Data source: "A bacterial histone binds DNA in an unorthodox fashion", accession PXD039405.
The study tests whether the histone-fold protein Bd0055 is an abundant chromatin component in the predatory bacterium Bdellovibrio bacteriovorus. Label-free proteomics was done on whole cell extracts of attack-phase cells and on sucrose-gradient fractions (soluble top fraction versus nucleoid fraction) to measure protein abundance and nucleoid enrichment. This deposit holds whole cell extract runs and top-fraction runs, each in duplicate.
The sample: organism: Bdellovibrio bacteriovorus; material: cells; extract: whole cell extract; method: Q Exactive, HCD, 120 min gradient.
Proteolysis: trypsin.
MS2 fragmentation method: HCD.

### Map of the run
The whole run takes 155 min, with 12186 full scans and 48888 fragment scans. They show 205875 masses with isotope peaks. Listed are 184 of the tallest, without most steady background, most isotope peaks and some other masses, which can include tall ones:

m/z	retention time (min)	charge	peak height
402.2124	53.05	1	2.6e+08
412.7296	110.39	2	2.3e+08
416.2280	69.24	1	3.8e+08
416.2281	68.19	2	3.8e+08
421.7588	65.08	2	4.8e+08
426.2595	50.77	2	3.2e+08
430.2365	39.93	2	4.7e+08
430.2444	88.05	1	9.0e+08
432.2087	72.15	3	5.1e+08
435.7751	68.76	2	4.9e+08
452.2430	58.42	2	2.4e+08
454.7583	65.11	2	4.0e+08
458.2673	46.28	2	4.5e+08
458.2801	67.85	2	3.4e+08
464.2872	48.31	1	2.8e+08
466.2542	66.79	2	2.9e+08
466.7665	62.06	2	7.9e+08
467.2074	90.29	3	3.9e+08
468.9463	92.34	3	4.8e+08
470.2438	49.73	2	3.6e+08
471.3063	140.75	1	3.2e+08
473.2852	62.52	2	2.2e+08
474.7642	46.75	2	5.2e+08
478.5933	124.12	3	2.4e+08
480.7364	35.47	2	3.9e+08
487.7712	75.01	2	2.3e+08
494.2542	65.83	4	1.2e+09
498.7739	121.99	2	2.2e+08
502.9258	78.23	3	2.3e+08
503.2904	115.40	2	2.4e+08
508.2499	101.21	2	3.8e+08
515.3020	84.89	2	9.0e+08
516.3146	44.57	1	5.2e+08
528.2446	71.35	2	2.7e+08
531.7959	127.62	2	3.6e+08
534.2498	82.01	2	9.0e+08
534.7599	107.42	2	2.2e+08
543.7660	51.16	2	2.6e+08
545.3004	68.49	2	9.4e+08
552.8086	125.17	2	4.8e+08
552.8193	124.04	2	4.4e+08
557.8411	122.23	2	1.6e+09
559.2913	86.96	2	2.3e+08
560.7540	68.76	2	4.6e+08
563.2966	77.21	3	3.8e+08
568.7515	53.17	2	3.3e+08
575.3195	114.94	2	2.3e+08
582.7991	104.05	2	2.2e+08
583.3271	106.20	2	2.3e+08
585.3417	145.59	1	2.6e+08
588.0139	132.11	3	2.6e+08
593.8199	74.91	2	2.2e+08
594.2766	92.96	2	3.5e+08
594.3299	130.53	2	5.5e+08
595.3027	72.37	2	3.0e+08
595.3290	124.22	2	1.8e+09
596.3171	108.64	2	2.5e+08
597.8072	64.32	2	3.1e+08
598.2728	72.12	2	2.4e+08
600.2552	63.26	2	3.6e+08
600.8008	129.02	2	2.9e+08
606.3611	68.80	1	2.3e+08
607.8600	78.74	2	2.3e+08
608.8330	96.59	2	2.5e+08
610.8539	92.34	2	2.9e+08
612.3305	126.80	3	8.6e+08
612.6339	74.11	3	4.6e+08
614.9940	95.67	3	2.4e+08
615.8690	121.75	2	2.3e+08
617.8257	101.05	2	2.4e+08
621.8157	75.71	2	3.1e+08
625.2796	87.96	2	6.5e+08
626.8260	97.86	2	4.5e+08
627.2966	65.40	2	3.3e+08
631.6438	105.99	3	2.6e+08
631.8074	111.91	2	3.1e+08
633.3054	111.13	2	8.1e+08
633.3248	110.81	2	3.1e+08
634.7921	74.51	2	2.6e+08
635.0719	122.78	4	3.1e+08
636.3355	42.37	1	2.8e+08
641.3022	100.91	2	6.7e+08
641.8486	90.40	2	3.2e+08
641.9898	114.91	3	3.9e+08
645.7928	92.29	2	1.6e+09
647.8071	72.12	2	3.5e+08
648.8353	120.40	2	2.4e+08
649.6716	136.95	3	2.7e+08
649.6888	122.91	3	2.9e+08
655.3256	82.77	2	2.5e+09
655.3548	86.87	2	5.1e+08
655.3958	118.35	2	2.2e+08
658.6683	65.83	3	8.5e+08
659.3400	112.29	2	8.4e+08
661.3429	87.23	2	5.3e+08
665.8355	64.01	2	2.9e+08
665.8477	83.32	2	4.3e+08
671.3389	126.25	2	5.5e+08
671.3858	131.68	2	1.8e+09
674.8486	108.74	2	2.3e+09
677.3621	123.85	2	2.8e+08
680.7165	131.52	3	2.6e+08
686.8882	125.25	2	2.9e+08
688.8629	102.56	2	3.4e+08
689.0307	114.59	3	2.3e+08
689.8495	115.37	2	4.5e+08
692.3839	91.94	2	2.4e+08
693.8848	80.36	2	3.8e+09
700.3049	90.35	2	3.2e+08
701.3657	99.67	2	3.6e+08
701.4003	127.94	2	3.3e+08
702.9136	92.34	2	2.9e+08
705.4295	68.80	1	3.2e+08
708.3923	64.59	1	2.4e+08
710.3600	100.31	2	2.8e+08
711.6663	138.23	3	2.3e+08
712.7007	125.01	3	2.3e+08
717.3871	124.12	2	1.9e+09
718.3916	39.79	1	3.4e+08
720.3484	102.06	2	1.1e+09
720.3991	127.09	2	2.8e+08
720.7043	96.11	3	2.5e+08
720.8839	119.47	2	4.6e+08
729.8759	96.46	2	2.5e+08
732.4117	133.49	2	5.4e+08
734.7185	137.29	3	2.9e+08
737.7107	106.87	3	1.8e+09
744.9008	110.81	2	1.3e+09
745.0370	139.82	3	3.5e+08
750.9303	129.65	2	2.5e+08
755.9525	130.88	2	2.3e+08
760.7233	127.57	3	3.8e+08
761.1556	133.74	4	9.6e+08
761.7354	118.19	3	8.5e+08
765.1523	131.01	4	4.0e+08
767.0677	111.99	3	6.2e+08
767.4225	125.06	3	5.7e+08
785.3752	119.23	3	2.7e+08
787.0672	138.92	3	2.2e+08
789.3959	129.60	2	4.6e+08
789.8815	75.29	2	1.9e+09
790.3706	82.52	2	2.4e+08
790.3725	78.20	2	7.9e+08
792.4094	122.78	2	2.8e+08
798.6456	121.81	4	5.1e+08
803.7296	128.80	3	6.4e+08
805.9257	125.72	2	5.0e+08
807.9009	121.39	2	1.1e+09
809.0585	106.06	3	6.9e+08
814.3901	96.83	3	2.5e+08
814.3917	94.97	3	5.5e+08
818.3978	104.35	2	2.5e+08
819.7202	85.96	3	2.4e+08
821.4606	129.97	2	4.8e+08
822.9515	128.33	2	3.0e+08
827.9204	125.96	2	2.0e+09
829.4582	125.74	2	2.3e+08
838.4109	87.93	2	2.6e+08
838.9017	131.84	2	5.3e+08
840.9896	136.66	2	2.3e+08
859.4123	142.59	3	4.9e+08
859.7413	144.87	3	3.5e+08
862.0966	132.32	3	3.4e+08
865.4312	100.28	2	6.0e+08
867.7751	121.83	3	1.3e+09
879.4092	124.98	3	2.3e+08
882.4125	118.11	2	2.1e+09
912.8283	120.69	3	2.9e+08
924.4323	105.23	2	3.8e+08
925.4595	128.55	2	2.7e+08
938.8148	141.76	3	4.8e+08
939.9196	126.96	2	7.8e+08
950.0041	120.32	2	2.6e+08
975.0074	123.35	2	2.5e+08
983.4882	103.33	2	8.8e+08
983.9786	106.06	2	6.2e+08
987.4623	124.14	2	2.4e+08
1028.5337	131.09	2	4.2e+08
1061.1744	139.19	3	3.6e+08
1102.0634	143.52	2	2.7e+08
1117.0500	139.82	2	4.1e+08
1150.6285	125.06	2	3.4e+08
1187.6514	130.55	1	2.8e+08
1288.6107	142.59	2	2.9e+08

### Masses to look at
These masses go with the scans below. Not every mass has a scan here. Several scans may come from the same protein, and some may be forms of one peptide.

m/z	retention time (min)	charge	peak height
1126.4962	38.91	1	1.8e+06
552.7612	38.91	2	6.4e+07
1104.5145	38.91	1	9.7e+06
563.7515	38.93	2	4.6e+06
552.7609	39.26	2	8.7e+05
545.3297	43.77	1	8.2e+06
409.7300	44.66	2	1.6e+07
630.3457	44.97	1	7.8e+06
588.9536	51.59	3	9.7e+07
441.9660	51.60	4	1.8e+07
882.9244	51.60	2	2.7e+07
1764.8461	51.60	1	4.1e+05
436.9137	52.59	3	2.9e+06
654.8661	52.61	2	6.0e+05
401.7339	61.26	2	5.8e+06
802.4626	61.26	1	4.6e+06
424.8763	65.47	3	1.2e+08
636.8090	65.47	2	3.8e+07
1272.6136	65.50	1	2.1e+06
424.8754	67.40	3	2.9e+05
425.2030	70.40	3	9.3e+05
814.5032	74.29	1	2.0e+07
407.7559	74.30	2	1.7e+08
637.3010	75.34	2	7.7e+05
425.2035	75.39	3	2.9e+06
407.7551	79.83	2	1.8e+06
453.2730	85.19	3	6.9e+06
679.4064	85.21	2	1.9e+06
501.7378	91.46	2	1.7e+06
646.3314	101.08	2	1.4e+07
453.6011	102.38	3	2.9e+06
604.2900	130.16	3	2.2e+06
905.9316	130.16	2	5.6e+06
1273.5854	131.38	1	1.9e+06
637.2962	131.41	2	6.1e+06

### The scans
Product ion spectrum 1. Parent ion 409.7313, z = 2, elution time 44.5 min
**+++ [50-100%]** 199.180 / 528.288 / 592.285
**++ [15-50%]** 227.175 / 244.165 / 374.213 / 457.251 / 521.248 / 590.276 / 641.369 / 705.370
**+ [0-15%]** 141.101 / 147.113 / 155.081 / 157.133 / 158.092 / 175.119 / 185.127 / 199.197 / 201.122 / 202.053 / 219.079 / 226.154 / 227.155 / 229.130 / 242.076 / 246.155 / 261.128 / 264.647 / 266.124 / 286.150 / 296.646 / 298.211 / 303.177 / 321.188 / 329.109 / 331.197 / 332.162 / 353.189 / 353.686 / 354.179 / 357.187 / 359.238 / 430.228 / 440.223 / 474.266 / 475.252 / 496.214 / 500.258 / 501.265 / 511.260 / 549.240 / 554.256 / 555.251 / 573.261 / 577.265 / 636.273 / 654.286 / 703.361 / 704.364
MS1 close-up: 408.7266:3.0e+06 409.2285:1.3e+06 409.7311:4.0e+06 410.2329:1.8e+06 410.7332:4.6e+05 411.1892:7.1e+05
Best match: LLAM[Oxidation]AGAR [0.99]
From: Iron-containing redox enzyme family protein (Bd2464, Q6MKD5)
Identified fragments: 175.119 -> y1; 246.155 -> y2; 303.177 -> y3; 374.213 -> y4; 521.248 -> y5; 261.128 -> y5^2+; 592.285 -> y6; 296.646 -> y6^2+; 705.370 -> y7; 353.189 -> y7^2+; 227.175 -> b2; 298.211 -> b3; 158.092 -> y1-NH3; 229.130 -> y2-NH3; 286.150 -> y3-NH3; 357.187 -> y4-NH3; 457.251 -> y5-CH4SO; 528.288 -> y6-CH4SO; 264.647 -> y6-CH4SO^2+; 641.369 -> y7-CH4SO; 321.188 -> y7-CH4SO^2+; 199.180 -> a2; 157.133 -> int LA-CO; 185.127 -> int LA; 219.079 -> int AM[Oxidation]; 332.162 -> int LAM[Oxidation]
Apparently also in the isolation window: LLDGSSPK [z=2] - 147.113 -> y1; 244.165 -> y2; 331.197 -> y3; 475.252 -> y5; 590.276 -> y6; 703.361 -> y7

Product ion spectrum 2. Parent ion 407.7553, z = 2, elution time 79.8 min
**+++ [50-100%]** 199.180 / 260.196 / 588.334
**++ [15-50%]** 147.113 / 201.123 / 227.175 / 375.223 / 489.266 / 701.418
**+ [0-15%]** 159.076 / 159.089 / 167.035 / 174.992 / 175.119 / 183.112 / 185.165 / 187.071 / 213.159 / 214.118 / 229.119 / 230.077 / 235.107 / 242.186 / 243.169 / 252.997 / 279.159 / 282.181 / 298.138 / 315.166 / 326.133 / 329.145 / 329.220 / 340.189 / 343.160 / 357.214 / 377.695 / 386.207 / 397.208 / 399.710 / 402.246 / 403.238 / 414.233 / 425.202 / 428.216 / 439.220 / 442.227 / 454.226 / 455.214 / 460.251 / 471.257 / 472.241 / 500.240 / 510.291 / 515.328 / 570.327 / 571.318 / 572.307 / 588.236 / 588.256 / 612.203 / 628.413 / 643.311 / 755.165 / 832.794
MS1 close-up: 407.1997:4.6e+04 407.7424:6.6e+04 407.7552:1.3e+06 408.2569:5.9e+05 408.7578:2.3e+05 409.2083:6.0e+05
Best match: LLVNDLK [0.99]
From: Iron-containing redox enzyme family protein (Bd2464, Q6MKD5)
Identified fragments: 147.113 -> y1; 260.196 -> y2; 375.223 -> y3; 489.266 -> y4; 588.334 -> y5; 701.418 -> y6; 227.175 -> b2; 242.186 -> y2-H2O; 243.169 -> y2-NH3; 357.214 -> y3-H2O; 471.257 -> y4-H2O; 472.241 -> y4-NH3; 570.327 -> y5-H2O; 199.180 -> a2; 185.165 -> int LV-CO; 201.123 -> int DL-CO; 213.159 -> int LV; 214.118 -> int VN; 229.119 -> int DL; 230.077 -> int ND; 329.145 -> int VND; 343.160 -> int NDL; 442.227 -> int LVND

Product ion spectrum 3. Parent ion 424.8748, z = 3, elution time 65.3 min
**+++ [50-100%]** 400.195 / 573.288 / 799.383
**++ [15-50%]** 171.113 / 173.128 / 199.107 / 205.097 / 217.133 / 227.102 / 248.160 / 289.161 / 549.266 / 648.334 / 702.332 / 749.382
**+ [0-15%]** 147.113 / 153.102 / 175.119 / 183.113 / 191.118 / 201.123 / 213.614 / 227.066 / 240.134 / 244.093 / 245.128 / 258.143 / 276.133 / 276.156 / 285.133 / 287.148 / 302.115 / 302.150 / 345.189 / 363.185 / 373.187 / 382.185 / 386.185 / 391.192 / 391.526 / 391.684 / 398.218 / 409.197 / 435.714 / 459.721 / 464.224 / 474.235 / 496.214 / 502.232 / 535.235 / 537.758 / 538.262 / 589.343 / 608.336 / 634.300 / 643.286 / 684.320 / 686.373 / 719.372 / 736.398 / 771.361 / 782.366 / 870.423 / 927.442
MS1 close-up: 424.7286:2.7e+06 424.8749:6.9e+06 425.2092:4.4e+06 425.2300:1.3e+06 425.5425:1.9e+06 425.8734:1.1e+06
Best match: TPFGAPEFHNR [0.99]
From: Iron-containing redox enzyme family protein (Bd2464, Q6MKD5)
Identified fragments: 175.119 -> y1; 289.161 -> y2; 213.614 -> y3^2+; 573.288 -> y4; 287.148 -> y4^2+; 702.332 -> y5; 799.383 -> y6; 400.195 -> y6^2+; 870.423 -> y7; 435.714 -> y7^2+; 927.442 -> y8; 464.224 -> y8^2+; 537.758 -> y9^2+; 199.107 -> b2; 474.235 -> b5; 409.197 -> y3-NH3; 684.320 -> y5-H2O; 391.192 -> y6-H2O^2+; 391.684 -> y6-NH3^2+; 171.113 -> a2; 205.097 -> int FG; 217.133 -> int PF-CO; 227.102 -> int PE; 245.128 -> int PF; 276.133 -> int FGA; 285.133 -> int FH; 302.150 -> int PFG; 373.187 -> int PFGA; 538.262 -> y9^2+ M+1

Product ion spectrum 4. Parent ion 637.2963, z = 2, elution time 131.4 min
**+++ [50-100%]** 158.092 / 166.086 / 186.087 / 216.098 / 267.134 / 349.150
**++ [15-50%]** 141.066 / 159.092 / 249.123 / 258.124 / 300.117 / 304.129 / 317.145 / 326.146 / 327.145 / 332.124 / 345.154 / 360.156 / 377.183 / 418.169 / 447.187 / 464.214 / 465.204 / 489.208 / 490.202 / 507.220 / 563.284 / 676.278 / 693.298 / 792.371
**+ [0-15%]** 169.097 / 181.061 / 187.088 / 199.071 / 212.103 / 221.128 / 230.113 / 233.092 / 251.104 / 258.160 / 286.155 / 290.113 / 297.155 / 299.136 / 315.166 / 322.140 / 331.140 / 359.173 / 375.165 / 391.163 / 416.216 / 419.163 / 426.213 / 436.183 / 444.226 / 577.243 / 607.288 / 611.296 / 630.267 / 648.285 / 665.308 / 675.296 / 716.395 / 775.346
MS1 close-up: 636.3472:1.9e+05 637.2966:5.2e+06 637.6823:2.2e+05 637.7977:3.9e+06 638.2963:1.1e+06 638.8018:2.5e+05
Best match: NAYSAWVSQTF [0.99]
From: Iron-containing redox enzyme family protein (Bd2464, Q6MKD5)
Identified fragments: 166.086 -> y1; 267.134 -> y2; 186.087 -> b2; 349.150 -> b3; 436.183 -> b4; 507.220 -> b5; 693.298 -> b6; 792.371 -> b7; 249.123 -> y2-H2O; 377.183 -> y3-H2O; 464.214 -> y4-H2O; 563.284 -> y5-H2O; 331.140 -> b3-H2O; 332.124 -> b3-NH3; 418.169 -> b4-H2O; 489.208 -> b5-H2O; 676.278 -> b6-NH3; 775.346 -> b7-NH3; 158.092 -> a2; 665.308 -> a6; 212.103 -> int QT-H2O; 216.098 -> int SQ; 230.113 -> int QT; 233.092 -> int YS-H2O; 251.104 -> int YS; 258.124 -> int AW; 258.160 -> int WV-CO; 286.155 -> int WV; 297.155 -> int VSQ-H2O; 299.136 -> int SQT-H2O; 304.129 -> int AYS-H2O; 315.166 -> int VSQ; 317.145 -> int SQT; 322.140 -> int AYS; 327.145 -> int SAW-H2O; 345.154 -> int SAW; 416.216 -> int VSQT; 444.226 -> int SAWV; 159.092 -> Imm-W

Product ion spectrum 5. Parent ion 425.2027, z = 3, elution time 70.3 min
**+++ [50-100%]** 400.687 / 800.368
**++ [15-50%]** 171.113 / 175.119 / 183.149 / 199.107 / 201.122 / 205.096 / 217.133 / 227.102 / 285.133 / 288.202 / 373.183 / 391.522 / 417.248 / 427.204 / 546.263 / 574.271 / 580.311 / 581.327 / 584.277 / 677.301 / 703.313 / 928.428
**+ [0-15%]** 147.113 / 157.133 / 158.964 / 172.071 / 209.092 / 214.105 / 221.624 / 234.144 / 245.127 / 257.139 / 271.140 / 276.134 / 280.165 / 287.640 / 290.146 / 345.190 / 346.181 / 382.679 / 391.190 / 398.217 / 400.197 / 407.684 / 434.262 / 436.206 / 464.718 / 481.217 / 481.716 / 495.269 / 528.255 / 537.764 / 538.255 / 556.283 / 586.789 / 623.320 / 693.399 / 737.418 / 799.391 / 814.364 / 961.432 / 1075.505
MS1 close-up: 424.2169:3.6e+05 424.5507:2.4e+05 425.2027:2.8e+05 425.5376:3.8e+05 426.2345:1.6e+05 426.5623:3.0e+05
Against scan 3, the neutral mass is about 0.98 Da heavier. Shared peaks include that scan's b2 and y1. Moved by the same mass, divided by the ion's charge: that scan's y2 to 290.146, y3^2+ to 214.105, y4 to 574.271, y4^2+ to 287.640, y5 to 703.313.
Best match: TPFGAPEFHN[Deamidated]R [0.99]
From: Iron-containing redox enzyme family protein (Bd2464, Q6MKD5)
Identified fragments: 175.119 -> y1; 290.146 -> y2; 427.204 -> y3; 214.105 -> y3^2+; 574.271 -> y4; 287.640 -> y4^2+; 703.313 -> y5; 800.368 -> y6; 400.687 -> y6^2+; 436.206 -> y7^2+; 928.428 -> y8; 464.718 -> y8^2+; 1075.505 -> y9; 538.255 -> y9^2+; 391.522 -> y10^3+; 199.107 -> b2; 346.181 -> b3; 171.113 -> a2; 205.096 -> int FG; 209.092 -> int PE-H2O; 217.133 -> int PF-CO; 227.102 -> int PE; 245.127 -> int PF; 257.139 -> int FH-CO; 276.134 -> int FGA; 285.133 -> int FH

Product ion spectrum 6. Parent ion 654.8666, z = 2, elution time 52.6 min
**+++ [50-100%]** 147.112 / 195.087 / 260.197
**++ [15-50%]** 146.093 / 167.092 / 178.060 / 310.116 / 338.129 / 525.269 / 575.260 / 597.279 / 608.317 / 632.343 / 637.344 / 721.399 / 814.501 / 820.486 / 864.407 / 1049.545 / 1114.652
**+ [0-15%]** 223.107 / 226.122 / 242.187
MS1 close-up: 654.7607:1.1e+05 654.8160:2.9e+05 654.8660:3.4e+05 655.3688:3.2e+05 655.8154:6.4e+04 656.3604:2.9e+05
Compared with scan 2, the neutral mass is about 494.22 Da heavier. Recurring here: that scan's y1 and y2. Moved by the same mass: scan 2's b2 to 721.399 (b6 here).
Best match: GHDK[Carbamidomethyl]LLVNDLK [0.75]
From: Iron-containing redox enzyme family protein (Bd2464, Q6MKD5), if the peptide is right
Identified fragments: 147.112 -> y1; 260.197 -> y2; 814.501 -> y7; 1114.652 -> y9; 195.087 -> b2; 310.116 -> b3; 608.317 -> b5; 721.399 -> b6; 1049.545 -> b9; 525.269 -> b9^2+; 242.187 -> y2-H2O; 167.092 -> a2

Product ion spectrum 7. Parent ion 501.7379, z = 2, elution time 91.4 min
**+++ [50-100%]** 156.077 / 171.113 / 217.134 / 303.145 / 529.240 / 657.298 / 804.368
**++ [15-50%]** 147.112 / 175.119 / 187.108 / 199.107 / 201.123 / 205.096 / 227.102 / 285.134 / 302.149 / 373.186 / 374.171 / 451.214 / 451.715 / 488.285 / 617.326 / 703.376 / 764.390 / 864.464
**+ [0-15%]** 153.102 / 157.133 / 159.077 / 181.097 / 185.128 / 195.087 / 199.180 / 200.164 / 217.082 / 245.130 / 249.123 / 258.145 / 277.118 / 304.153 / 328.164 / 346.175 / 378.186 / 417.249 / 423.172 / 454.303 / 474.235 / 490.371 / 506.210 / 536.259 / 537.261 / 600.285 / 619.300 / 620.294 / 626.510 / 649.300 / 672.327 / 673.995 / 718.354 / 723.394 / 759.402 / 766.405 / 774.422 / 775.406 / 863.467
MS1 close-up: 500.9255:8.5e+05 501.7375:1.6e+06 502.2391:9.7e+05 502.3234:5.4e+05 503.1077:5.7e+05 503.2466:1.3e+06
Compared with scan 3, the neutral mass is about 270.14 Da lighter. Shared peaks include scan 3's b2 and b5. Moved by the same mass: scan 3's y4 to 303.145 (y2 here), y6 to 529.240 (y4 here), y8 to 657.298 (y6 here).
Best match: TPFGAPEFH [0.99]
From: Iron-containing redox enzyme family protein (Bd2464, Q6MKD5)
Identified fragments: 156.077 -> y1; 303.145 -> y2; 529.240 -> y4; 657.298 -> y6; 804.368 -> y7; 451.214 -> y8^2+; 199.107 -> b2; 346.175 -> b3; 474.235 -> b5; 285.134 -> y2-H2O; 181.097 -> b2-H2O; 328.164 -> b3-H2O; 171.113 -> a2; 205.096 -> int FG; 217.134 -> int PF-CO; 227.102 -> int PE; 245.130 -> int PF; 249.123 -> int EF-CO; 277.118 -> int EF; 302.149 -> int PFG; 373.186 -> int PFGA; 374.171 -> int PEF

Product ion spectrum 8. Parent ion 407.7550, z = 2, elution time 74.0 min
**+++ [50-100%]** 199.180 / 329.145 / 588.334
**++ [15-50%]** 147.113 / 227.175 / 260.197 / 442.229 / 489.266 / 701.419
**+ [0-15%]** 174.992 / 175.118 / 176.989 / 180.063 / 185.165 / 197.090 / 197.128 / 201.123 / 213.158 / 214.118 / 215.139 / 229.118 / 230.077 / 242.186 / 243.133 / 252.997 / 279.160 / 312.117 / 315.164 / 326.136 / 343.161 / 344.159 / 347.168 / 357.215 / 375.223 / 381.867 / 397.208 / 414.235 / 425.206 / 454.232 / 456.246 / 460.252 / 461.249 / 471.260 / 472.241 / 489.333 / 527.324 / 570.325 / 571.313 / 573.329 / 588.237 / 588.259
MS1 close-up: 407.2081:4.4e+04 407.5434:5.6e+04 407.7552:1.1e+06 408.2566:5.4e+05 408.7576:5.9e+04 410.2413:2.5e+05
The same precursor as scan 2, but 6 min earlier. The peaks in common include that scan's b2, y1, y2, y3, y4, y5 and y6.
Best match: LLVNDLK [0.99]
From: Iron-containing redox enzyme family protein (Bd2464, Q6MKD5)
Identified fragments: 147.113 -> y1; 260.197 -> y2; 375.223 -> y3; 489.266 -> y4; 588.334 -> y5; 701.419 -> y6; 227.175 -> b2; 242.186 -> y2-H2O; 357.215 -> y3-H2O; 471.260 -> y4-H2O; 472.241 -> y4-NH3; 570.325 -> y5-H2O; 571.313 -> y5-NH3; 199.180 -> a2; 185.165 -> int LV-CO; 201.123 -> int DL-CO; 213.158 -> int LV; 214.118 -> int VN; 229.118 -> int DL; 230.077 -> int ND; 329.145 -> int VND; 343.161 -> int NDL; 442.229 -> int LVND

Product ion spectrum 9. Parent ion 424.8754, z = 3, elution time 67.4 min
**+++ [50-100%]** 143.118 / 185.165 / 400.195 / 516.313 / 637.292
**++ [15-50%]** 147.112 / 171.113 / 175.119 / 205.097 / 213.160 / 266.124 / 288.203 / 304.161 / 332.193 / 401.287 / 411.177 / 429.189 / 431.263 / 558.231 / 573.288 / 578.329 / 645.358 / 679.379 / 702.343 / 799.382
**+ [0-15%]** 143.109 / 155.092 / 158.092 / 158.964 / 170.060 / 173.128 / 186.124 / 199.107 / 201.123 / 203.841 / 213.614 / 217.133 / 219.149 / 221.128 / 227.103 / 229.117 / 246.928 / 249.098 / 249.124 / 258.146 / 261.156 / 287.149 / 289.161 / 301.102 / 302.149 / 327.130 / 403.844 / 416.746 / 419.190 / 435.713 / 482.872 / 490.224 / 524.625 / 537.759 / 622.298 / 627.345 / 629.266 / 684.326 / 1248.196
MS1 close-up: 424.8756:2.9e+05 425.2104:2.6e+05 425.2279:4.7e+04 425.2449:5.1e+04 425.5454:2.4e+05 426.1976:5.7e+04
Same precursor as scan 3, but 2 min later. The peaks in common include that scan's y2, y3^2+, y4, y4^2+, y6, y6^2+, y7^2+ and y9^2+.
Best match: TPFGAPEFHNR [0.99]
From: Iron-containing redox enzyme family protein (Bd2464, Q6MKD5)
Identified fragments: 175.119 -> y1; 289.161 -> y2; 213.614 -> y3^2+; 573.288 -> y4; 287.149 -> y4^2+; 799.382 -> y6; 400.195 -> y6^2+; 435.713 -> y7^2+; 537.759 -> y9^2+; 199.107 -> b2; 158.092 -> y1-NH3; 205.097 -> y3-NH3^2+; 684.326 -> y5-H2O; 171.113 -> a2; 302.149 -> int PFG
Apparently also in the isolation window: GITFVAGGK [z=2] - 147.112 -> y1; 261.156 -> y3; 332.193 -> y4; 431.263 -> y5; 578.329 -> y6; 679.379 -> y7

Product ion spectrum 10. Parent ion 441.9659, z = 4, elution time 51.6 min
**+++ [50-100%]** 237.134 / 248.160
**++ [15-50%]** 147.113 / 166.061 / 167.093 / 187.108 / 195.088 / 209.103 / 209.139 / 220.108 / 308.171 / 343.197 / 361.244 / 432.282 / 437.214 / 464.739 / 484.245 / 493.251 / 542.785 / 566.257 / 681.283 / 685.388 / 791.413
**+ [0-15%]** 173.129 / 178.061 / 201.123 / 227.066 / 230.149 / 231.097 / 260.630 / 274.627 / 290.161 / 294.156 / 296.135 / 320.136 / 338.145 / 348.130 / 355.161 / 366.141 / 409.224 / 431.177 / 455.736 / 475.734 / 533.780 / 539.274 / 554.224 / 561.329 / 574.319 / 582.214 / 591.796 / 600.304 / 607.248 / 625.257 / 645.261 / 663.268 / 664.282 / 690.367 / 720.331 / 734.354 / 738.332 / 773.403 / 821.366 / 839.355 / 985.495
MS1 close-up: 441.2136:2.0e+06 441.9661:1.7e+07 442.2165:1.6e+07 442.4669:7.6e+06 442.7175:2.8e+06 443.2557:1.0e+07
Best match: VHAEEDVGHTEEALTK [0.99]
From: Iron-containing redox enzyme family protein (Bd2464, Q6MKD5)
Identified fragments: 147.113 -> y1; 248.160 -> y2; 361.244 -> y3; 432.282 -> y4; 561.329 -> y5; 690.367 -> y6; 791.413 -> y7; 464.739 -> y8^2+; 985.495 -> y9; 493.251 -> y9^2+; 542.785 -> y10^2+; 600.304 -> y11^2+; 237.134 -> b2; 308.171 -> b3; 437.214 -> b4; 566.257 -> b5; 681.283 -> b6; 230.149 -> y2-H2O; 773.403 -> y7-H2O; 455.736 -> y8-H2O^2+; 484.245 -> y9-H2O^2+; 533.780 -> y10-H2O^2+; 720.331 -> y13-H2O^2+; 290.161 -> b3-H2O; 274.627 -> b5-H2O^2+; 663.268 -> b6-H2O; 209.139 -> a2; 167.093 -> int GH-CO; 195.088 -> int GH; 209.103 -> int HA; 231.097 -> int TE; 294.156 -> int VGH; 296.135 -> int GHT; 320.136 -> int HAE-H2O; 338.145 -> int HAE; 431.177 -> int TEEA

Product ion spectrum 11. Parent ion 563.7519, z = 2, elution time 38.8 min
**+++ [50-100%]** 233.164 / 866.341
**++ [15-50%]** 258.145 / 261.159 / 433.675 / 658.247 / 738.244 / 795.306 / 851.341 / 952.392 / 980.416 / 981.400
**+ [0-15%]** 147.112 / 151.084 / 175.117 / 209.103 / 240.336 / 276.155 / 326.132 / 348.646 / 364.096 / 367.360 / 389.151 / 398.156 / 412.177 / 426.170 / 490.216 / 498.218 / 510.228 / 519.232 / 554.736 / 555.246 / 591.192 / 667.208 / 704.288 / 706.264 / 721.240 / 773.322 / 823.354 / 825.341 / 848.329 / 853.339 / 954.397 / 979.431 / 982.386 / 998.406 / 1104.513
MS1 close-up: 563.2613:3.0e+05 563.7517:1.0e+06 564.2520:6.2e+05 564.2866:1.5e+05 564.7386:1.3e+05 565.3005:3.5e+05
Best match: FLAHC[Carbamidomethyl]AEEK + a sodium ion in place of a proton (+21.982 Da) (site open) [0.90]
From: Iron-containing redox enzyme family protein (Bd2464, Q6MKD5)
Identified fragments: 147.112 -> y1; 276.155 -> y2; 498.218 -> y4; 658.247 -> y5; 795.306 -> y6; 398.156 -> y6^2+; 866.341 -> y7; 433.675 -> y7^2+; 979.431 -> y8; 490.216 -> y8^2+; 261.159 -> b2; 851.341 -> b7; 258.145 -> y2-H2O; 389.151 -> y6-H2O^2+; 848.329 -> y7-H2O; 233.164 -> a2; 823.354 -> a7; 209.103 -> int AH

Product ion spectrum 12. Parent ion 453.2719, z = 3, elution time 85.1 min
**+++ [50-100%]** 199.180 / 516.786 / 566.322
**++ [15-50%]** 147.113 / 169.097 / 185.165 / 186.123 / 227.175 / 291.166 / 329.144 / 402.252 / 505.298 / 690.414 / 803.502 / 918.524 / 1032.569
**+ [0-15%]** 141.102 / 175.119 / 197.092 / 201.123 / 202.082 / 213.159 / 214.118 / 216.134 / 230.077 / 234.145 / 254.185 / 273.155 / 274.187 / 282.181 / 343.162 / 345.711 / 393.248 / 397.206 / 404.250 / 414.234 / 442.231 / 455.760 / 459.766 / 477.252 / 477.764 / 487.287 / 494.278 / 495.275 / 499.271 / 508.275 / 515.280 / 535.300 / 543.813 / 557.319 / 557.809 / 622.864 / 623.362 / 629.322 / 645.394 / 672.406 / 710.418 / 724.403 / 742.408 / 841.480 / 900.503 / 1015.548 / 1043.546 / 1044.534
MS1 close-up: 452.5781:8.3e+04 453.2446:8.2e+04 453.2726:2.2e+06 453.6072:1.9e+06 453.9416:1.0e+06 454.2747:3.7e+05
Relative to scan 2, this peptide measures about 543.30 Da heavier. Shared peaks include scan 2's b2 and y1. Moved by the same mass: scan 2's y2 to 803.502 (y7 here), y3 to 918.524 (y8 here), y4 to 1032.569 (y9 here).
Best match: LLVNDLK[Carbamidomethyl]TLGSK [0.90]
From: Iron-containing redox enzyme family protein (Bd2464, Q6MKD5)
Identified fragments: 147.113 -> y1; 234.145 -> y2; 291.166 -> y3; 404.250 -> y4; 505.298 -> y5; 690.414 -> y6; 345.711 -> y6^2+; 803.502 -> y7; 402.252 -> y7^2+; 918.524 -> y8; 459.766 -> y8^2+; 1032.569 -> y9; 516.786 -> y9^2+; 566.322 -> y10^2+; 622.864 -> y11^2+; 227.175 -> b2; 216.134 -> y2-H2O; 273.155 -> y3-H2O; 487.287 -> y5-H2O; 672.406 -> y6-H2O; 393.248 -> y7-H2O^2+; 1015.548 -> y9-NH3; 508.275 -> y9-NH3^2+; 557.319 -> y10-H2O^2+; 557.809 -> y10-NH3^2+; 199.180 -> a2; 185.165 -> int LV-CO; 186.123 -> int VN-CO; 202.082 -> int ND-CO; 213.159 -> int LV; 214.118 -> int VN; 230.077 -> int ND; 329.144 -> int VND; 343.162 -> int NDL; 414.234 -> int DLK[Carbamidomethyl]; 442.231 -> int LVND; 515.280 -> int DLK[Carbamidomethyl]T; 623.362 -> y11^2+ M+1

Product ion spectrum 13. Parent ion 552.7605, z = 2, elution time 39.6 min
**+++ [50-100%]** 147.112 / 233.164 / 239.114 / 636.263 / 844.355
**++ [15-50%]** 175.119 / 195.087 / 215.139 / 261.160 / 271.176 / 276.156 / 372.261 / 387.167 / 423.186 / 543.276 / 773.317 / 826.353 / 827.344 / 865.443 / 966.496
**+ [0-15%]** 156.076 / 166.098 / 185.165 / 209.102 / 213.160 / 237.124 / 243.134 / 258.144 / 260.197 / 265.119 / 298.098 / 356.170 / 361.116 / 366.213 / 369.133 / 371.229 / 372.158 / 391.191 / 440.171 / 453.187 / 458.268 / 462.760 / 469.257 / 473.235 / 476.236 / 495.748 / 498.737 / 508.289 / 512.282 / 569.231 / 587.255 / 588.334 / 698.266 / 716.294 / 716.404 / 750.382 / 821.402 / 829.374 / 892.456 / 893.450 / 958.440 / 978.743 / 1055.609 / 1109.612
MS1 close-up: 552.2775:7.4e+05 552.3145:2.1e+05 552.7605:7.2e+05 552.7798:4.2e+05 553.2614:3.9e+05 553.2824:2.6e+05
Relative to scan 11, this peptide measures about 21.98 Da lighter. Recurring here: that scan's b2, y1 and y2. Moved by the same mass, divided by the ion's charge: scan 11's b7 to 829.374, y4 to 476.236, y5 to 636.263, y6 to 773.317, y6^2+ to 387.167.
Best match: FLAHC[Carbamidomethyl]AEEK [0.99]
From: Iron-containing redox enzyme family protein (Bd2464, Q6MKD5)
Identified fragments: 147.112 -> y1; 276.156 -> y2; 476.236 -> y4; 636.263 -> y5; 773.317 -> y6; 387.167 -> y6^2+; 844.355 -> y7; 261.160 -> b2; 469.257 -> b4; 829.374 -> b7; 258.144 -> y2-H2O; 826.353 -> y7-H2O; 827.344 -> y7-NH3; 233.164 -> a2; 361.116 -> int C[Carbamidomethyl]AE; 369.133 -> int AHC[Carbamidomethyl]; 440.171 -> int AHC[Carbamidomethyl]A
Apparently also in the isolation window: HTYNAEQLK [z=2] - 239.114 -> b2; 260.197 -> y2; 587.255 -> b5; 588.334 -> y5; 865.443 -> y7; 966.496 -> y8

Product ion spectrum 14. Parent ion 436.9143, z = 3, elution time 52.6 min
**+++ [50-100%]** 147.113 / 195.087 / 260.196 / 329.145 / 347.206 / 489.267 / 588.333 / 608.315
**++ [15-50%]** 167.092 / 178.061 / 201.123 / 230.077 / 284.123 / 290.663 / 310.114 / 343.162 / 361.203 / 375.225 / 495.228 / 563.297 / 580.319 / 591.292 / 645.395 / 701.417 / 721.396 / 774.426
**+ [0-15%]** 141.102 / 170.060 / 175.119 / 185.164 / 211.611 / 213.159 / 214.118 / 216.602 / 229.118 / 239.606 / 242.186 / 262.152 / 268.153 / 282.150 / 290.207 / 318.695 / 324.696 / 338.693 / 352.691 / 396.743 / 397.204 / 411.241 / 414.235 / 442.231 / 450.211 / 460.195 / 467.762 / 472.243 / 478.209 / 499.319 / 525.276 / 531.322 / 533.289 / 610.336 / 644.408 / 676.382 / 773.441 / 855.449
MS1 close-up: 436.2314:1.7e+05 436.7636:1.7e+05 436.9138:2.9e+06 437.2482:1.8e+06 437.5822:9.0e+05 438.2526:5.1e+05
Against scan 2, the neutral mass is about 494.23 Da heavier. Recurring here: that scan's y1, y2, y3, y4, y5 and y6. Moved by the same mass: scan 2's b2 to 721.396 (b6 here).
Best match: GHDK[Carbamidomethyl]LLVNDLK [0.75]
From: Iron-containing redox enzyme family protein (Bd2464, Q6MKD5), if the peptide is right
Identified fragments: 147.113 -> y1; 260.196 -> y2; 375.225 -> y3; 489.267 -> y4; 588.333 -> y5; 701.417 -> y6; 195.087 -> b2; 310.114 -> b3; 495.228 -> b4; 608.315 -> b5; 721.396 -> b6; 361.203 -> b6^2+; 467.762 -> b8^2+; 525.276 -> b9^2+; 242.186 -> y2-H2O; 472.243 -> y4-NH3; 478.209 -> b4-NH3; 239.606 -> b4-NH3^2+; 591.292 -> b5-NH3; 352.691 -> b6-NH3^2+; 167.092 -> a2; 580.319 -> a5; 185.164 -> int LV-CO; 201.123 -> int DL-CO; 213.159 -> int LV; 214.118 -> int VN; 229.118 -> int DL; 230.077 -> int ND; 329.145 -> int VND; 343.162 -> int NDL; 414.235 -> int DK[Carbamidomethyl]L; 442.231 -> int LVND

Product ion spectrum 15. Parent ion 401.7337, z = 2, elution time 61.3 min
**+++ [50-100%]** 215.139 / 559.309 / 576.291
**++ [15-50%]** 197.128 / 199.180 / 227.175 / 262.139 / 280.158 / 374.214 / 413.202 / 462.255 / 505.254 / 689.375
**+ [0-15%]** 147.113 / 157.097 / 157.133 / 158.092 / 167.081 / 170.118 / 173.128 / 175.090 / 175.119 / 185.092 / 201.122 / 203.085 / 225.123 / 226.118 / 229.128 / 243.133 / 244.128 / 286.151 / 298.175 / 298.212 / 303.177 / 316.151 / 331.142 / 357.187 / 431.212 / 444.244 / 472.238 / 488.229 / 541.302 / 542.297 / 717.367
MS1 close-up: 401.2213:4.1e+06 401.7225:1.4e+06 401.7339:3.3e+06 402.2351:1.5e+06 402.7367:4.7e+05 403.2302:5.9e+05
Relative to scan 1, the neutral mass is about 16.00 Da lighter. Recurring here: scan 1's b2, b3, y1, y3 and y4. Moved by the same mass: that scan's y5 to 505.254, y6 to 576.291, y7 to 689.375.
Best match: LLAMAGAR [0.99]
From: Iron-containing redox enzyme family protein (Bd2464, Q6MKD5)
Identified fragments: 175.119 -> y1; 303.177 -> y3; 374.214 -> y4; 505.254 -> y5; 576.291 -> y6; 689.375 -> y7; 227.175 -> b2; 298.212 -> b3; 158.092 -> y1-NH3; 229.128 -> y2-NH3; 286.151 -> y3-NH3; 357.187 -> y4-NH3; 488.229 -> y5-NH3; 199.180 -> a2; 175.090 -> int AM-CO; 203.085 -> int AM; 331.142 -> int AMAG

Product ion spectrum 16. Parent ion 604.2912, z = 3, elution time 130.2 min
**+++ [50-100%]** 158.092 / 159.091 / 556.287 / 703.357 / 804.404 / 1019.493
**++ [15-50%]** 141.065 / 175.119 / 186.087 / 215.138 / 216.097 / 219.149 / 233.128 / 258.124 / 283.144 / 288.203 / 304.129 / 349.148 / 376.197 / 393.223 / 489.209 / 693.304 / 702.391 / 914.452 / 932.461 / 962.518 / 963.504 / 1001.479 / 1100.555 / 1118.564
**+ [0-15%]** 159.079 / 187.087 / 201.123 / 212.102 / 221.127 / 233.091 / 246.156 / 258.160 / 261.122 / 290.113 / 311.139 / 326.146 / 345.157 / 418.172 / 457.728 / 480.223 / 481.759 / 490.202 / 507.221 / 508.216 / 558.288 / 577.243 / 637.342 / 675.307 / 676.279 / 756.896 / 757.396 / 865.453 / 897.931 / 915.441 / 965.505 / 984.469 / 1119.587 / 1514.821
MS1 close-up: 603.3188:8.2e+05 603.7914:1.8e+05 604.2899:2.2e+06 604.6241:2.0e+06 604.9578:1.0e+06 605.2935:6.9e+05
Against scan 4, the neutral mass is about 537.27 Da heavier. Shared peaks include that scan's b2, b3, b5 and b6. Moved by the same mass: scan 4's y1 to 703.357 (y5 here), y2 to 804.404 (y6 here).
Best match: NAYSAWVSQTFYFAR [0.99]
From: Iron-containing redox enzyme family protein (Bd2464, Q6MKD5)
Identified fragments: 175.119 -> y1; 246.156 -> y2; 393.223 -> y3; 556.287 -> y4; 703.357 -> y5; 804.404 -> y6; 932.461 -> y7; 1019.493 -> y8; 1118.564 -> y9; 186.087 -> b2; 349.148 -> b3; 507.221 -> b5; 693.304 -> b6; 376.197 -> y3-NH3; 914.452 -> y7-H2O; 915.441 -> y7-NH3; 457.728 -> y7-H2O^2+; 1001.479 -> y8-H2O; 1100.555 -> y9-H2O; 418.172 -> b4-H2O; 489.209 -> b5-H2O; 158.092 -> a2; 216.097 -> int SQ; 258.124 -> int AW; 283.144 -> int FY-CO; 311.139 -> int FY; 345.157 -> int SAW; 508.216 -> int YSAW; 159.091 -> Imm-W

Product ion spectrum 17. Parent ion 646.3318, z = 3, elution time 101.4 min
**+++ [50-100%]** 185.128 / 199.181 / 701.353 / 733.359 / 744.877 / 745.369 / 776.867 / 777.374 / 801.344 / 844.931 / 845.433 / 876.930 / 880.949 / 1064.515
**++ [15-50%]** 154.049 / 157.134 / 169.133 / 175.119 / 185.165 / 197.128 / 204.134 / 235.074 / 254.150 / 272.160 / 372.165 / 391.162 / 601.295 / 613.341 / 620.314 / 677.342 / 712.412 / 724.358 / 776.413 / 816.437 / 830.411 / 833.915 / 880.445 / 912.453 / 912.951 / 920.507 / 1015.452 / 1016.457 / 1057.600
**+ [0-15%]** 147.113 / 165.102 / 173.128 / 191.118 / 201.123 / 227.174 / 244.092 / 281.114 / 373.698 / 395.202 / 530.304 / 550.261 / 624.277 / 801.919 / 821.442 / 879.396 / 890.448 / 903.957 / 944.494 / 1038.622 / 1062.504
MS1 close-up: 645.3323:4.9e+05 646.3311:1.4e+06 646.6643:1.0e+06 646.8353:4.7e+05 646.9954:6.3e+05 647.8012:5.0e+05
Best match: IASLSPEDQVVVM[Oxidation]QNLR with a sodium ion in place of a proton (+21.982 Da) (unlocalised) [0.90]
From: Iron-containing redox enzyme family protein (Bd2464, Q6MKD5)
Identified fragments: 175.119 -> y1; 530.304 -> y4; 677.342 -> y5; 776.413 -> y6; 620.314 -> y10^2+; 733.359 -> y12^2+; 776.867 -> y13^2+; 876.930 -> y15^2+; 912.453 -> y16^2+; 185.128 -> b2; 272.160 -> b3; 1062.504 -> b10; 613.341 -> y5-CH4SO; 712.412 -> y6-CH4SO; 701.353 -> y12-CH4SO^2+; 724.358 -> y12-H2O^2+; 744.877 -> y13-CH4SO^2+; 844.931 -> y15-CH4SO^2+; 880.445 -> y16-CH4SO^2+; 254.150 -> b3-H2O; 157.134 -> a2; 777.374 -> y13^2+ M+1; 845.433 -> y15-CH4SO^2+ M+1; 880.949 -> y16-CH4SO^2+ M+1

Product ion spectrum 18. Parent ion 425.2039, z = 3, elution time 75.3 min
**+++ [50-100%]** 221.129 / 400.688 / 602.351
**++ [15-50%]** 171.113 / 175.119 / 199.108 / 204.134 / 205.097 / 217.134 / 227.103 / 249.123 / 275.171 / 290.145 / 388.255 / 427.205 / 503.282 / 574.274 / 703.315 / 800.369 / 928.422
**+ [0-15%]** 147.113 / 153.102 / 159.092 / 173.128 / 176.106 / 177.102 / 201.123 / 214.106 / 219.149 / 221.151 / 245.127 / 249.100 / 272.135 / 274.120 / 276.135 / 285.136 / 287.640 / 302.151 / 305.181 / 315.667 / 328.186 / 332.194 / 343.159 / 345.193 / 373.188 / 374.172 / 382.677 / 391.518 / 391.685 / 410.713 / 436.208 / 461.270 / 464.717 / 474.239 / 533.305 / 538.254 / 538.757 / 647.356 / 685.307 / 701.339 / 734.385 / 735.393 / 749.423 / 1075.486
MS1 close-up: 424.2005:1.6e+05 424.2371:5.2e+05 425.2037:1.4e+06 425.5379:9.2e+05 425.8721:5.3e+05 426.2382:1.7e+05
Same precursor as scan 5, but 5 min later. Recurring here: that scan's y5, y6, y6^2+, y7^2+, y8, y8^2+, y9 and y9^2+.
Best match: TPFGAPEFHN[Deamidated]R [0.99]
From: Iron-containing redox enzyme family protein (Bd2464, Q6MKD5)
Identified fragments: 175.119 -> y1; 290.145 -> y2; 427.205 -> y3; 214.106 -> y3^2+; 574.274 -> y4; 287.640 -> y4^2+; 703.315 -> y5; 800.369 -> y6; 400.688 -> y6^2+; 436.208 -> y7^2+; 928.422 -> y8; 464.717 -> y8^2+; 1075.486 -> y9; 538.254 -> y9^2+; 199.108 -> b2; 474.239 -> b5; 272.135 -> y2-H2O; 685.307 -> y5-H2O; 343.159 -> y5-H2O^2+; 391.685 -> y6-H2O^2+; 171.113 -> a2; 177.102 -> int FG-CO; 205.097 -> int FG; 217.134 -> int PF-CO; 227.103 -> int PE; 245.127 -> int PF; 276.135 -> int FGA; 285.136 -> int FH; 302.151 -> int PFG; 373.188 -> int PFGA; 374.172 -> int PEF; 538.757 -> y9^2+ M+1

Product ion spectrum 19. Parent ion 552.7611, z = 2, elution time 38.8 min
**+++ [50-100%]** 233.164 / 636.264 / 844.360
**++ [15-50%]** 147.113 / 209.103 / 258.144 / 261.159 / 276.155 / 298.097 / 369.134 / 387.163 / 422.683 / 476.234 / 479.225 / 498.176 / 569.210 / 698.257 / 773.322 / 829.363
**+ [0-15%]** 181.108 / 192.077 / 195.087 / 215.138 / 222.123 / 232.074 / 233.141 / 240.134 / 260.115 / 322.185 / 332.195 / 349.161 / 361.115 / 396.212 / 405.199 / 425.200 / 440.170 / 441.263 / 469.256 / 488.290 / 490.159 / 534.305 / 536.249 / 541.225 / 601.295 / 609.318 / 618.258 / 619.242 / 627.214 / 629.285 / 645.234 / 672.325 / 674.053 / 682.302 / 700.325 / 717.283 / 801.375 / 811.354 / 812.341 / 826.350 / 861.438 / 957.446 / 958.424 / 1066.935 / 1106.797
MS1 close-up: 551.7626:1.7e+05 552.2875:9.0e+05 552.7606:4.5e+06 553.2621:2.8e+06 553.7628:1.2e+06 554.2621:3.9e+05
Same precursor as scan 13. Shared peaks include scan 13's b7, y1, y2, y4, y5, y6, y6^2+ and y7.
Best match: FLAHC[Carbamidomethyl]AEEK [0.99]
From: Iron-containing redox enzyme family protein (Bd2464, Q6MKD5)
Identified fragments: 147.113 -> y1; 276.155 -> y2; 405.199 -> y3; 476.234 -> y4; 636.264 -> y5; 773.322 -> y6; 387.163 -> y6^2+; 844.360 -> y7; 422.683 -> y7^2+; 957.446 -> y8; 479.225 -> y8^2+; 261.159 -> b2; 332.195 -> b3; 469.256 -> b4; 629.285 -> b5; 700.325 -> b6; 829.363 -> b7; 258.144 -> y2-H2O; 618.258 -> y5-H2O; 619.242 -> y5-NH3; 826.350 -> y7-H2O; 811.354 -> b7-H2O; 233.164 -> a2; 441.263 -> a4; 672.325 -> a6; 181.108 -> int AH-CO; 209.103 -> int AH; 232.074 -> int C[Carbamidomethyl]A; 298.097 -> int HC[Carbamidomethyl]; 322.185 -> int LAH; 361.115 -> int C[Carbamidomethyl]AE; 369.134 -> int AHC[Carbamidomethyl]; 440.170 -> int AHC[Carbamidomethyl]A; 490.159 -> int C[Carbamidomethyl]AEE; 498.176 -> int HC[Carbamidomethyl]AE

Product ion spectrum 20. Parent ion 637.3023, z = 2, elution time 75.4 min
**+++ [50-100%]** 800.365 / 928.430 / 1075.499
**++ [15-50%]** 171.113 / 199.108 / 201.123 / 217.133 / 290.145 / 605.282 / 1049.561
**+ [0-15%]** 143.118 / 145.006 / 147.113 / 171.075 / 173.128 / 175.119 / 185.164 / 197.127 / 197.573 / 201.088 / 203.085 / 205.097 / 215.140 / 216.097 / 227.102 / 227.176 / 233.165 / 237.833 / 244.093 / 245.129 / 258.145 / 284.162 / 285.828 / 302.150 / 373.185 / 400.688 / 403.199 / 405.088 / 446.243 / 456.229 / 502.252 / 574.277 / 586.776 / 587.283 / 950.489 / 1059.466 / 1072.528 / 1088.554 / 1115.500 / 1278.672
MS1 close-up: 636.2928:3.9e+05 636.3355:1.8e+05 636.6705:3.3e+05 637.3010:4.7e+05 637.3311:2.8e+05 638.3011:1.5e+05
The same neutral mass as scan 18, at another charge and at about the same time. Shared peaks include scan 18's b2, y1, y2, y4, y6, y6^2+, y8 and y9.
Best match: TPFGAPEFHN[Deamidated]R [0.98]
From: Iron-containing redox enzyme family protein (Bd2464, Q6MKD5)
Identified fragments: 175.119 -> y1; 290.145 -> y2; 574.277 -> y4; 800.365 -> y6; 400.688 -> y6^2+; 928.430 -> y8; 1075.499 -> y9; 586.776 -> y10^2+; 199.108 -> b2; 403.199 -> b4; 456.229 -> b5-H2O; 171.113 -> a2; 205.097 -> int FG; 217.133 -> int PF-CO; 227.102 -> int PE; 245.129 -> int PF; 302.150 -> int PFG; 373.185 -> int PFGA; 587.283 -> y10^2+ M+1

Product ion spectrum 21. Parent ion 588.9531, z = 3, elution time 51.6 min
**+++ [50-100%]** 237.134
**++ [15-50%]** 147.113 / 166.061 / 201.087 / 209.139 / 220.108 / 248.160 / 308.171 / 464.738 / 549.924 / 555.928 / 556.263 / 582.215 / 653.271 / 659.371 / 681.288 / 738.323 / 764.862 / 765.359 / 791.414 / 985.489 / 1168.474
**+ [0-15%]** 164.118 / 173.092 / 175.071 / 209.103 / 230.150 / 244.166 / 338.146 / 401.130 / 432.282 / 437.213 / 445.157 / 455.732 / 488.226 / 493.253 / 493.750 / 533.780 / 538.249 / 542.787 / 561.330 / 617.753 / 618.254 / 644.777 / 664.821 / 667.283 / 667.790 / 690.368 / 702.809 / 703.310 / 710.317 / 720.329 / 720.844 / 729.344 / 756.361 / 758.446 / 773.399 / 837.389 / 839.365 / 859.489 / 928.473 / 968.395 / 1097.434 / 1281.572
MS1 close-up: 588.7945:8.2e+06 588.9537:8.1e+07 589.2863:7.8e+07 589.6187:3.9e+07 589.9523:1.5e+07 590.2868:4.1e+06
Same neutral mass as scan 10, at another charge and at about the same time. The peaks in common include scan 10's y4, y5, y6, y7, y8^2+, y9, y9^2+ and y10^2+.
Best match: VHAEEDVGHTEEALTK [0.99]
From: Iron-containing redox enzyme family protein (Bd2464, Q6MKD5)
Identified fragments: 147.113 -> y1; 248.160 -> y2; 432.282 -> y4; 561.330 -> y5; 690.368 -> y6; 791.414 -> y7; 928.473 -> y8; 464.738 -> y8^2+; 985.489 -> y9; 493.253 -> y9^2+; 542.787 -> y10^2+; 664.821 -> y12^2+; 729.344 -> y13^2+; 764.862 -> y14^2+; 555.928 -> y15^3+; 237.134 -> b2; 308.171 -> b3; 437.213 -> b4; 681.288 -> b6; 837.389 -> b8; 538.249 -> b10^2+; 667.283 -> b12^2+; 702.809 -> b13^2+; 230.150 -> y2-H2O; 773.399 -> y7-H2O; 455.732 -> y8-H2O^2+; 533.780 -> y10-H2O^2+; 720.329 -> y13-H2O^2+; 756.361 -> y14-NH3^2+; 209.139 -> a2; 173.092 -> int AE-CO; 201.087 -> int AE; 209.103 -> int HA; 338.146 -> int HAE; 445.157 -> int AEED; 556.263 -> y15^3+ M+1; 667.790 -> b12^2+ M+1; 703.310 -> b13^2+ M+1; 765.359 -> y14^2+ M+1

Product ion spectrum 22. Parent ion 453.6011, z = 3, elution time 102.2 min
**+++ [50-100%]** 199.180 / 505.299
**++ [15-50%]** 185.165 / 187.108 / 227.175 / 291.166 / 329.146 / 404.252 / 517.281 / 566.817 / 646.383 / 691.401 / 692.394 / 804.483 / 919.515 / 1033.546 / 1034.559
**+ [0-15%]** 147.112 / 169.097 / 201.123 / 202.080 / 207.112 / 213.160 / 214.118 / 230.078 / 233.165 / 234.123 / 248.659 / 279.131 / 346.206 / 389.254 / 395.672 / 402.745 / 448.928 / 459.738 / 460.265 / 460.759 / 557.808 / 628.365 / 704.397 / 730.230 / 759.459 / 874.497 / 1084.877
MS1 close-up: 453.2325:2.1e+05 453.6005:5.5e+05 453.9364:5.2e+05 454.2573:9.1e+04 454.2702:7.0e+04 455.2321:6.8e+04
Relative to scan 12, this peptide measures about 0.99 Da heavier. Shared peaks include scan 12's b2, y1, y3, y4 and y5. Moved by the same mass, divided by the ion's charge: that scan's y6 to 691.401, y6^2+ to 346.206, y7 to 804.483, y7^2+ to 402.745, y8 to 919.515.
Best match: LLVNDLK[Carboxymethyl]TLGSK [0.75]
From: Iron-containing redox enzyme family protein (Bd2464, Q6MKD5), if the peptide is right
Identified fragments: 147.112 -> y1; 291.166 -> y3; 404.252 -> y4; 505.299 -> y5; 691.401 -> y6; 346.206 -> y6^2+; 804.483 -> y7; 402.745 -> y7^2+; 919.515 -> y8; 460.265 -> y8^2+; 1033.546 -> y9; 517.281 -> y9^2+; 566.817 -> y10^2+; 227.175 -> b2; 557.808 -> y10-H2O^2+; 199.180 -> a2; 185.165 -> int LV-CO; 213.160 -> int LV; 214.118 -> int VN; 230.078 -> int ND; 329.146 -> int VND; 1034.559 -> y9 M+1

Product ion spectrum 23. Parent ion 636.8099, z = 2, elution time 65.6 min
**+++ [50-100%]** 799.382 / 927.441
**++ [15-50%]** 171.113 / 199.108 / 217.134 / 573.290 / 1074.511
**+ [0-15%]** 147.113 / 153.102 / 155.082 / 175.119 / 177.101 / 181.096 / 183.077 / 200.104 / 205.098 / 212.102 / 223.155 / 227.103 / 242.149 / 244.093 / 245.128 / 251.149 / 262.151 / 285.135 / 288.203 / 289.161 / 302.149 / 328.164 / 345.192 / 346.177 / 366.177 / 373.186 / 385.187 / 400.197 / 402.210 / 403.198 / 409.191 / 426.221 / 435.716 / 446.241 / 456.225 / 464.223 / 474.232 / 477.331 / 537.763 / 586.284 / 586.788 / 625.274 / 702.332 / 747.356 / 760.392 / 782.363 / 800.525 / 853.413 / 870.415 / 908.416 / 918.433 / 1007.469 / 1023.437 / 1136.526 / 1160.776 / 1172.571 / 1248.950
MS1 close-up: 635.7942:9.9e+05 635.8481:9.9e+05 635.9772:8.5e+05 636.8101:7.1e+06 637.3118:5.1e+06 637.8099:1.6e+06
Same neutral mass as scan 9, in a different charge state, but 2 min earlier. Shared peaks include scan 9's b2, y1, y2, y4, y6, y6^2+, y7^2+ and y9^2+.
Best match: TPFGAPEFHNR [0.99]
From: Iron-containing redox enzyme family protein (Bd2464, Q6MKD5)
Identified fragments: 175.119 -> y1; 289.161 -> y2; 426.221 -> y3; 573.290 -> y4; 702.332 -> y5; 799.382 -> y6; 400.197 -> y6^2+; 870.415 -> y7; 435.716 -> y7^2+; 927.441 -> y8; 464.223 -> y8^2+; 1074.511 -> y9; 537.763 -> y9^2+; 586.284 -> y10^2+; 199.108 -> b2; 346.177 -> b3; 403.198 -> b4; 474.232 -> b5; 409.191 -> y3-NH3; 782.363 -> y6-NH3; 181.096 -> b2-H2O; 328.164 -> b3-H2O; 385.187 -> b4-H2O; 456.225 -> b5-H2O; 171.113 -> a2; 446.241 -> a5; 177.101 -> int FG-CO; 205.098 -> int FG; 217.134 -> int PF-CO; 227.103 -> int PE; 245.128 -> int PF; 285.135 -> int FH; 302.149 -> int PFG; 373.186 -> int PFGA; 625.274 -> int PEFHN; 586.788 -> y10^2+ M+1

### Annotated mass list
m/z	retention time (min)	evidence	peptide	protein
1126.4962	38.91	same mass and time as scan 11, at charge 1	FLAHC[Carbamidomethyl]AEEK and a sodium ion in place of a proton (+21.982 Da), position not fixed by the fragments	Iron-containing redox enzyme family protein (Q6MKD5)
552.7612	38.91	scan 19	FLAHC[Carbamidomethyl]AEEK	Iron-containing redox enzyme family protein (Q6MKD5)
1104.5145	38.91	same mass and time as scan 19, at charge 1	FLAHC[Carbamidomethyl]AEEK	Iron-containing redox enzyme family protein (Q6MKD5)
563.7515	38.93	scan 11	FLAHC[Carbamidomethyl]AEEK + a sodium ion in place of a proton (+21.982 Da) (site open)	Iron-containing redox enzyme family protein (Q6MKD5)
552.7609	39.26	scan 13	FLAHC[Carbamidomethyl]AEEK	Iron-containing redox enzyme family protein (Q6MKD5)
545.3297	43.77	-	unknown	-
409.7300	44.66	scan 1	LLAM[Oxidation]AGAR	Iron-containing redox enzyme family protein (Q6MKD5)
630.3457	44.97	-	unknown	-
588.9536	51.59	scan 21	VHAEEDVGHTEEALTK	Iron-containing redox enzyme family protein (Q6MKD5)
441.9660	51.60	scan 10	VHAEEDVGHTEEALTK	Iron-containing redox enzyme family protein (Q6MKD5)
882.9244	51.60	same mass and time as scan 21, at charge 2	VHAEEDVGHTEEALTK	Iron-containing redox enzyme family protein (Q6MKD5)
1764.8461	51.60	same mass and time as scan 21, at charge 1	VHAEEDVGHTEEALTK	Iron-containing redox enzyme family protein (Q6MKD5)
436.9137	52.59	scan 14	GHDK[Carbamidomethyl]LLVNDLK (uncertain)	Iron-containing redox enzyme family protein (Q6MKD5), if the peptide is right
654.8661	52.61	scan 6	GHDK[Carbamidomethyl]LLVNDLK (uncertain)	Iron-containing redox enzyme family protein (Q6MKD5), if the peptide is right
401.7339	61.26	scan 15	LLAMAGAR	Iron-containing redox enzyme family protein (Q6MKD5)
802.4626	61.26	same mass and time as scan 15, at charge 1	LLAMAGAR	Iron-containing redox enzyme family protein (Q6MKD5)
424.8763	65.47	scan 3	TPFGAPEFHNR	Iron-containing redox enzyme family protein (Q6MKD5)
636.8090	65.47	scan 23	TPFGAPEFHNR	Iron-containing redox enzyme family protein (Q6MKD5)
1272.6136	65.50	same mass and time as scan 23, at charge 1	TPFGAPEFHNR	Iron-containing redox enzyme family protein (Q6MKD5)
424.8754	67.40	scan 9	TPFGAPEFHNR	Iron-containing redox enzyme family protein (Q6MKD5)
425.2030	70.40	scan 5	TPFGAPEFHN[Deamidated]R	Iron-containing redox enzyme family protein (Q6MKD5)
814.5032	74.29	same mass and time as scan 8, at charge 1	LLVNDLK	Iron-containing redox enzyme family protein (Q6MKD5)
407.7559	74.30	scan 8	LLVNDLK	Iron-containing redox enzyme family protein (Q6MKD5)
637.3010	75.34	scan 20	TPFGAPEFHN[Deamidated]R	Iron-containing redox enzyme family protein (Q6MKD5)
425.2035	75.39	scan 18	TPFGAPEFHN[Deamidated]R	Iron-containing redox enzyme family protein (Q6MKD5)
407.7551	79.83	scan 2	LLVNDLK	Iron-containing redox enzyme family protein (Q6MKD5)
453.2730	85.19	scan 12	LLVNDLK[Carbamidomethyl]TLGSK	Iron-containing redox enzyme family protein (Q6MKD5)
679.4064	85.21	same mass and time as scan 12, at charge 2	LLVNDLK[Carbamidomethyl]TLGSK	Iron-containing redox enzyme family protein (Q6MKD5)
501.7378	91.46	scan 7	TPFGAPEFH	Iron-containing redox enzyme family protein (Q6MKD5)
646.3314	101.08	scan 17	IASLSPEDQVVVM[Oxidation]QNLR plus a sodium ion in place of a proton (+21.982 Da), site not determined	Iron-containing redox enzyme family protein (Q6MKD5)
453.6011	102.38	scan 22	LLVNDLK[Carboxymethyl]TLGSK (uncertain)	Iron-containing redox enzyme family protein (Q6MKD5), if the peptide is right
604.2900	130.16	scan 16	NAYSAWVSQTFYFAR	Iron-containing redox enzyme family protein (Q6MKD5)
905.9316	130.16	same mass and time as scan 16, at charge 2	NAYSAWVSQTFYFAR	Iron-containing redox enzyme family protein (Q6MKD5)
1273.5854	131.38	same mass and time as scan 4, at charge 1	NAYSAWVSQTF	Iron-containing redox enzyme family protein (Q6MKD5)
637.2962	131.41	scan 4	NAYSAWVSQTF	Iron-containing redox enzyme family protein (Q6MKD5)

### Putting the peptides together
- Scans 1, 2, 3, 4, 5, 7, 8, 9, 10, 11, 12, 13, 15, 16, 17, 18, 19, 20, 21 and 23: 10 peptides of Iron-containing redox enzyme family protein (Bd2464, Q6MKD5). These scans cover residues 31-45, 50-77, 82-93 and 158-190 of its 215 residues. Scans 6, 14 and 22 may belong here too.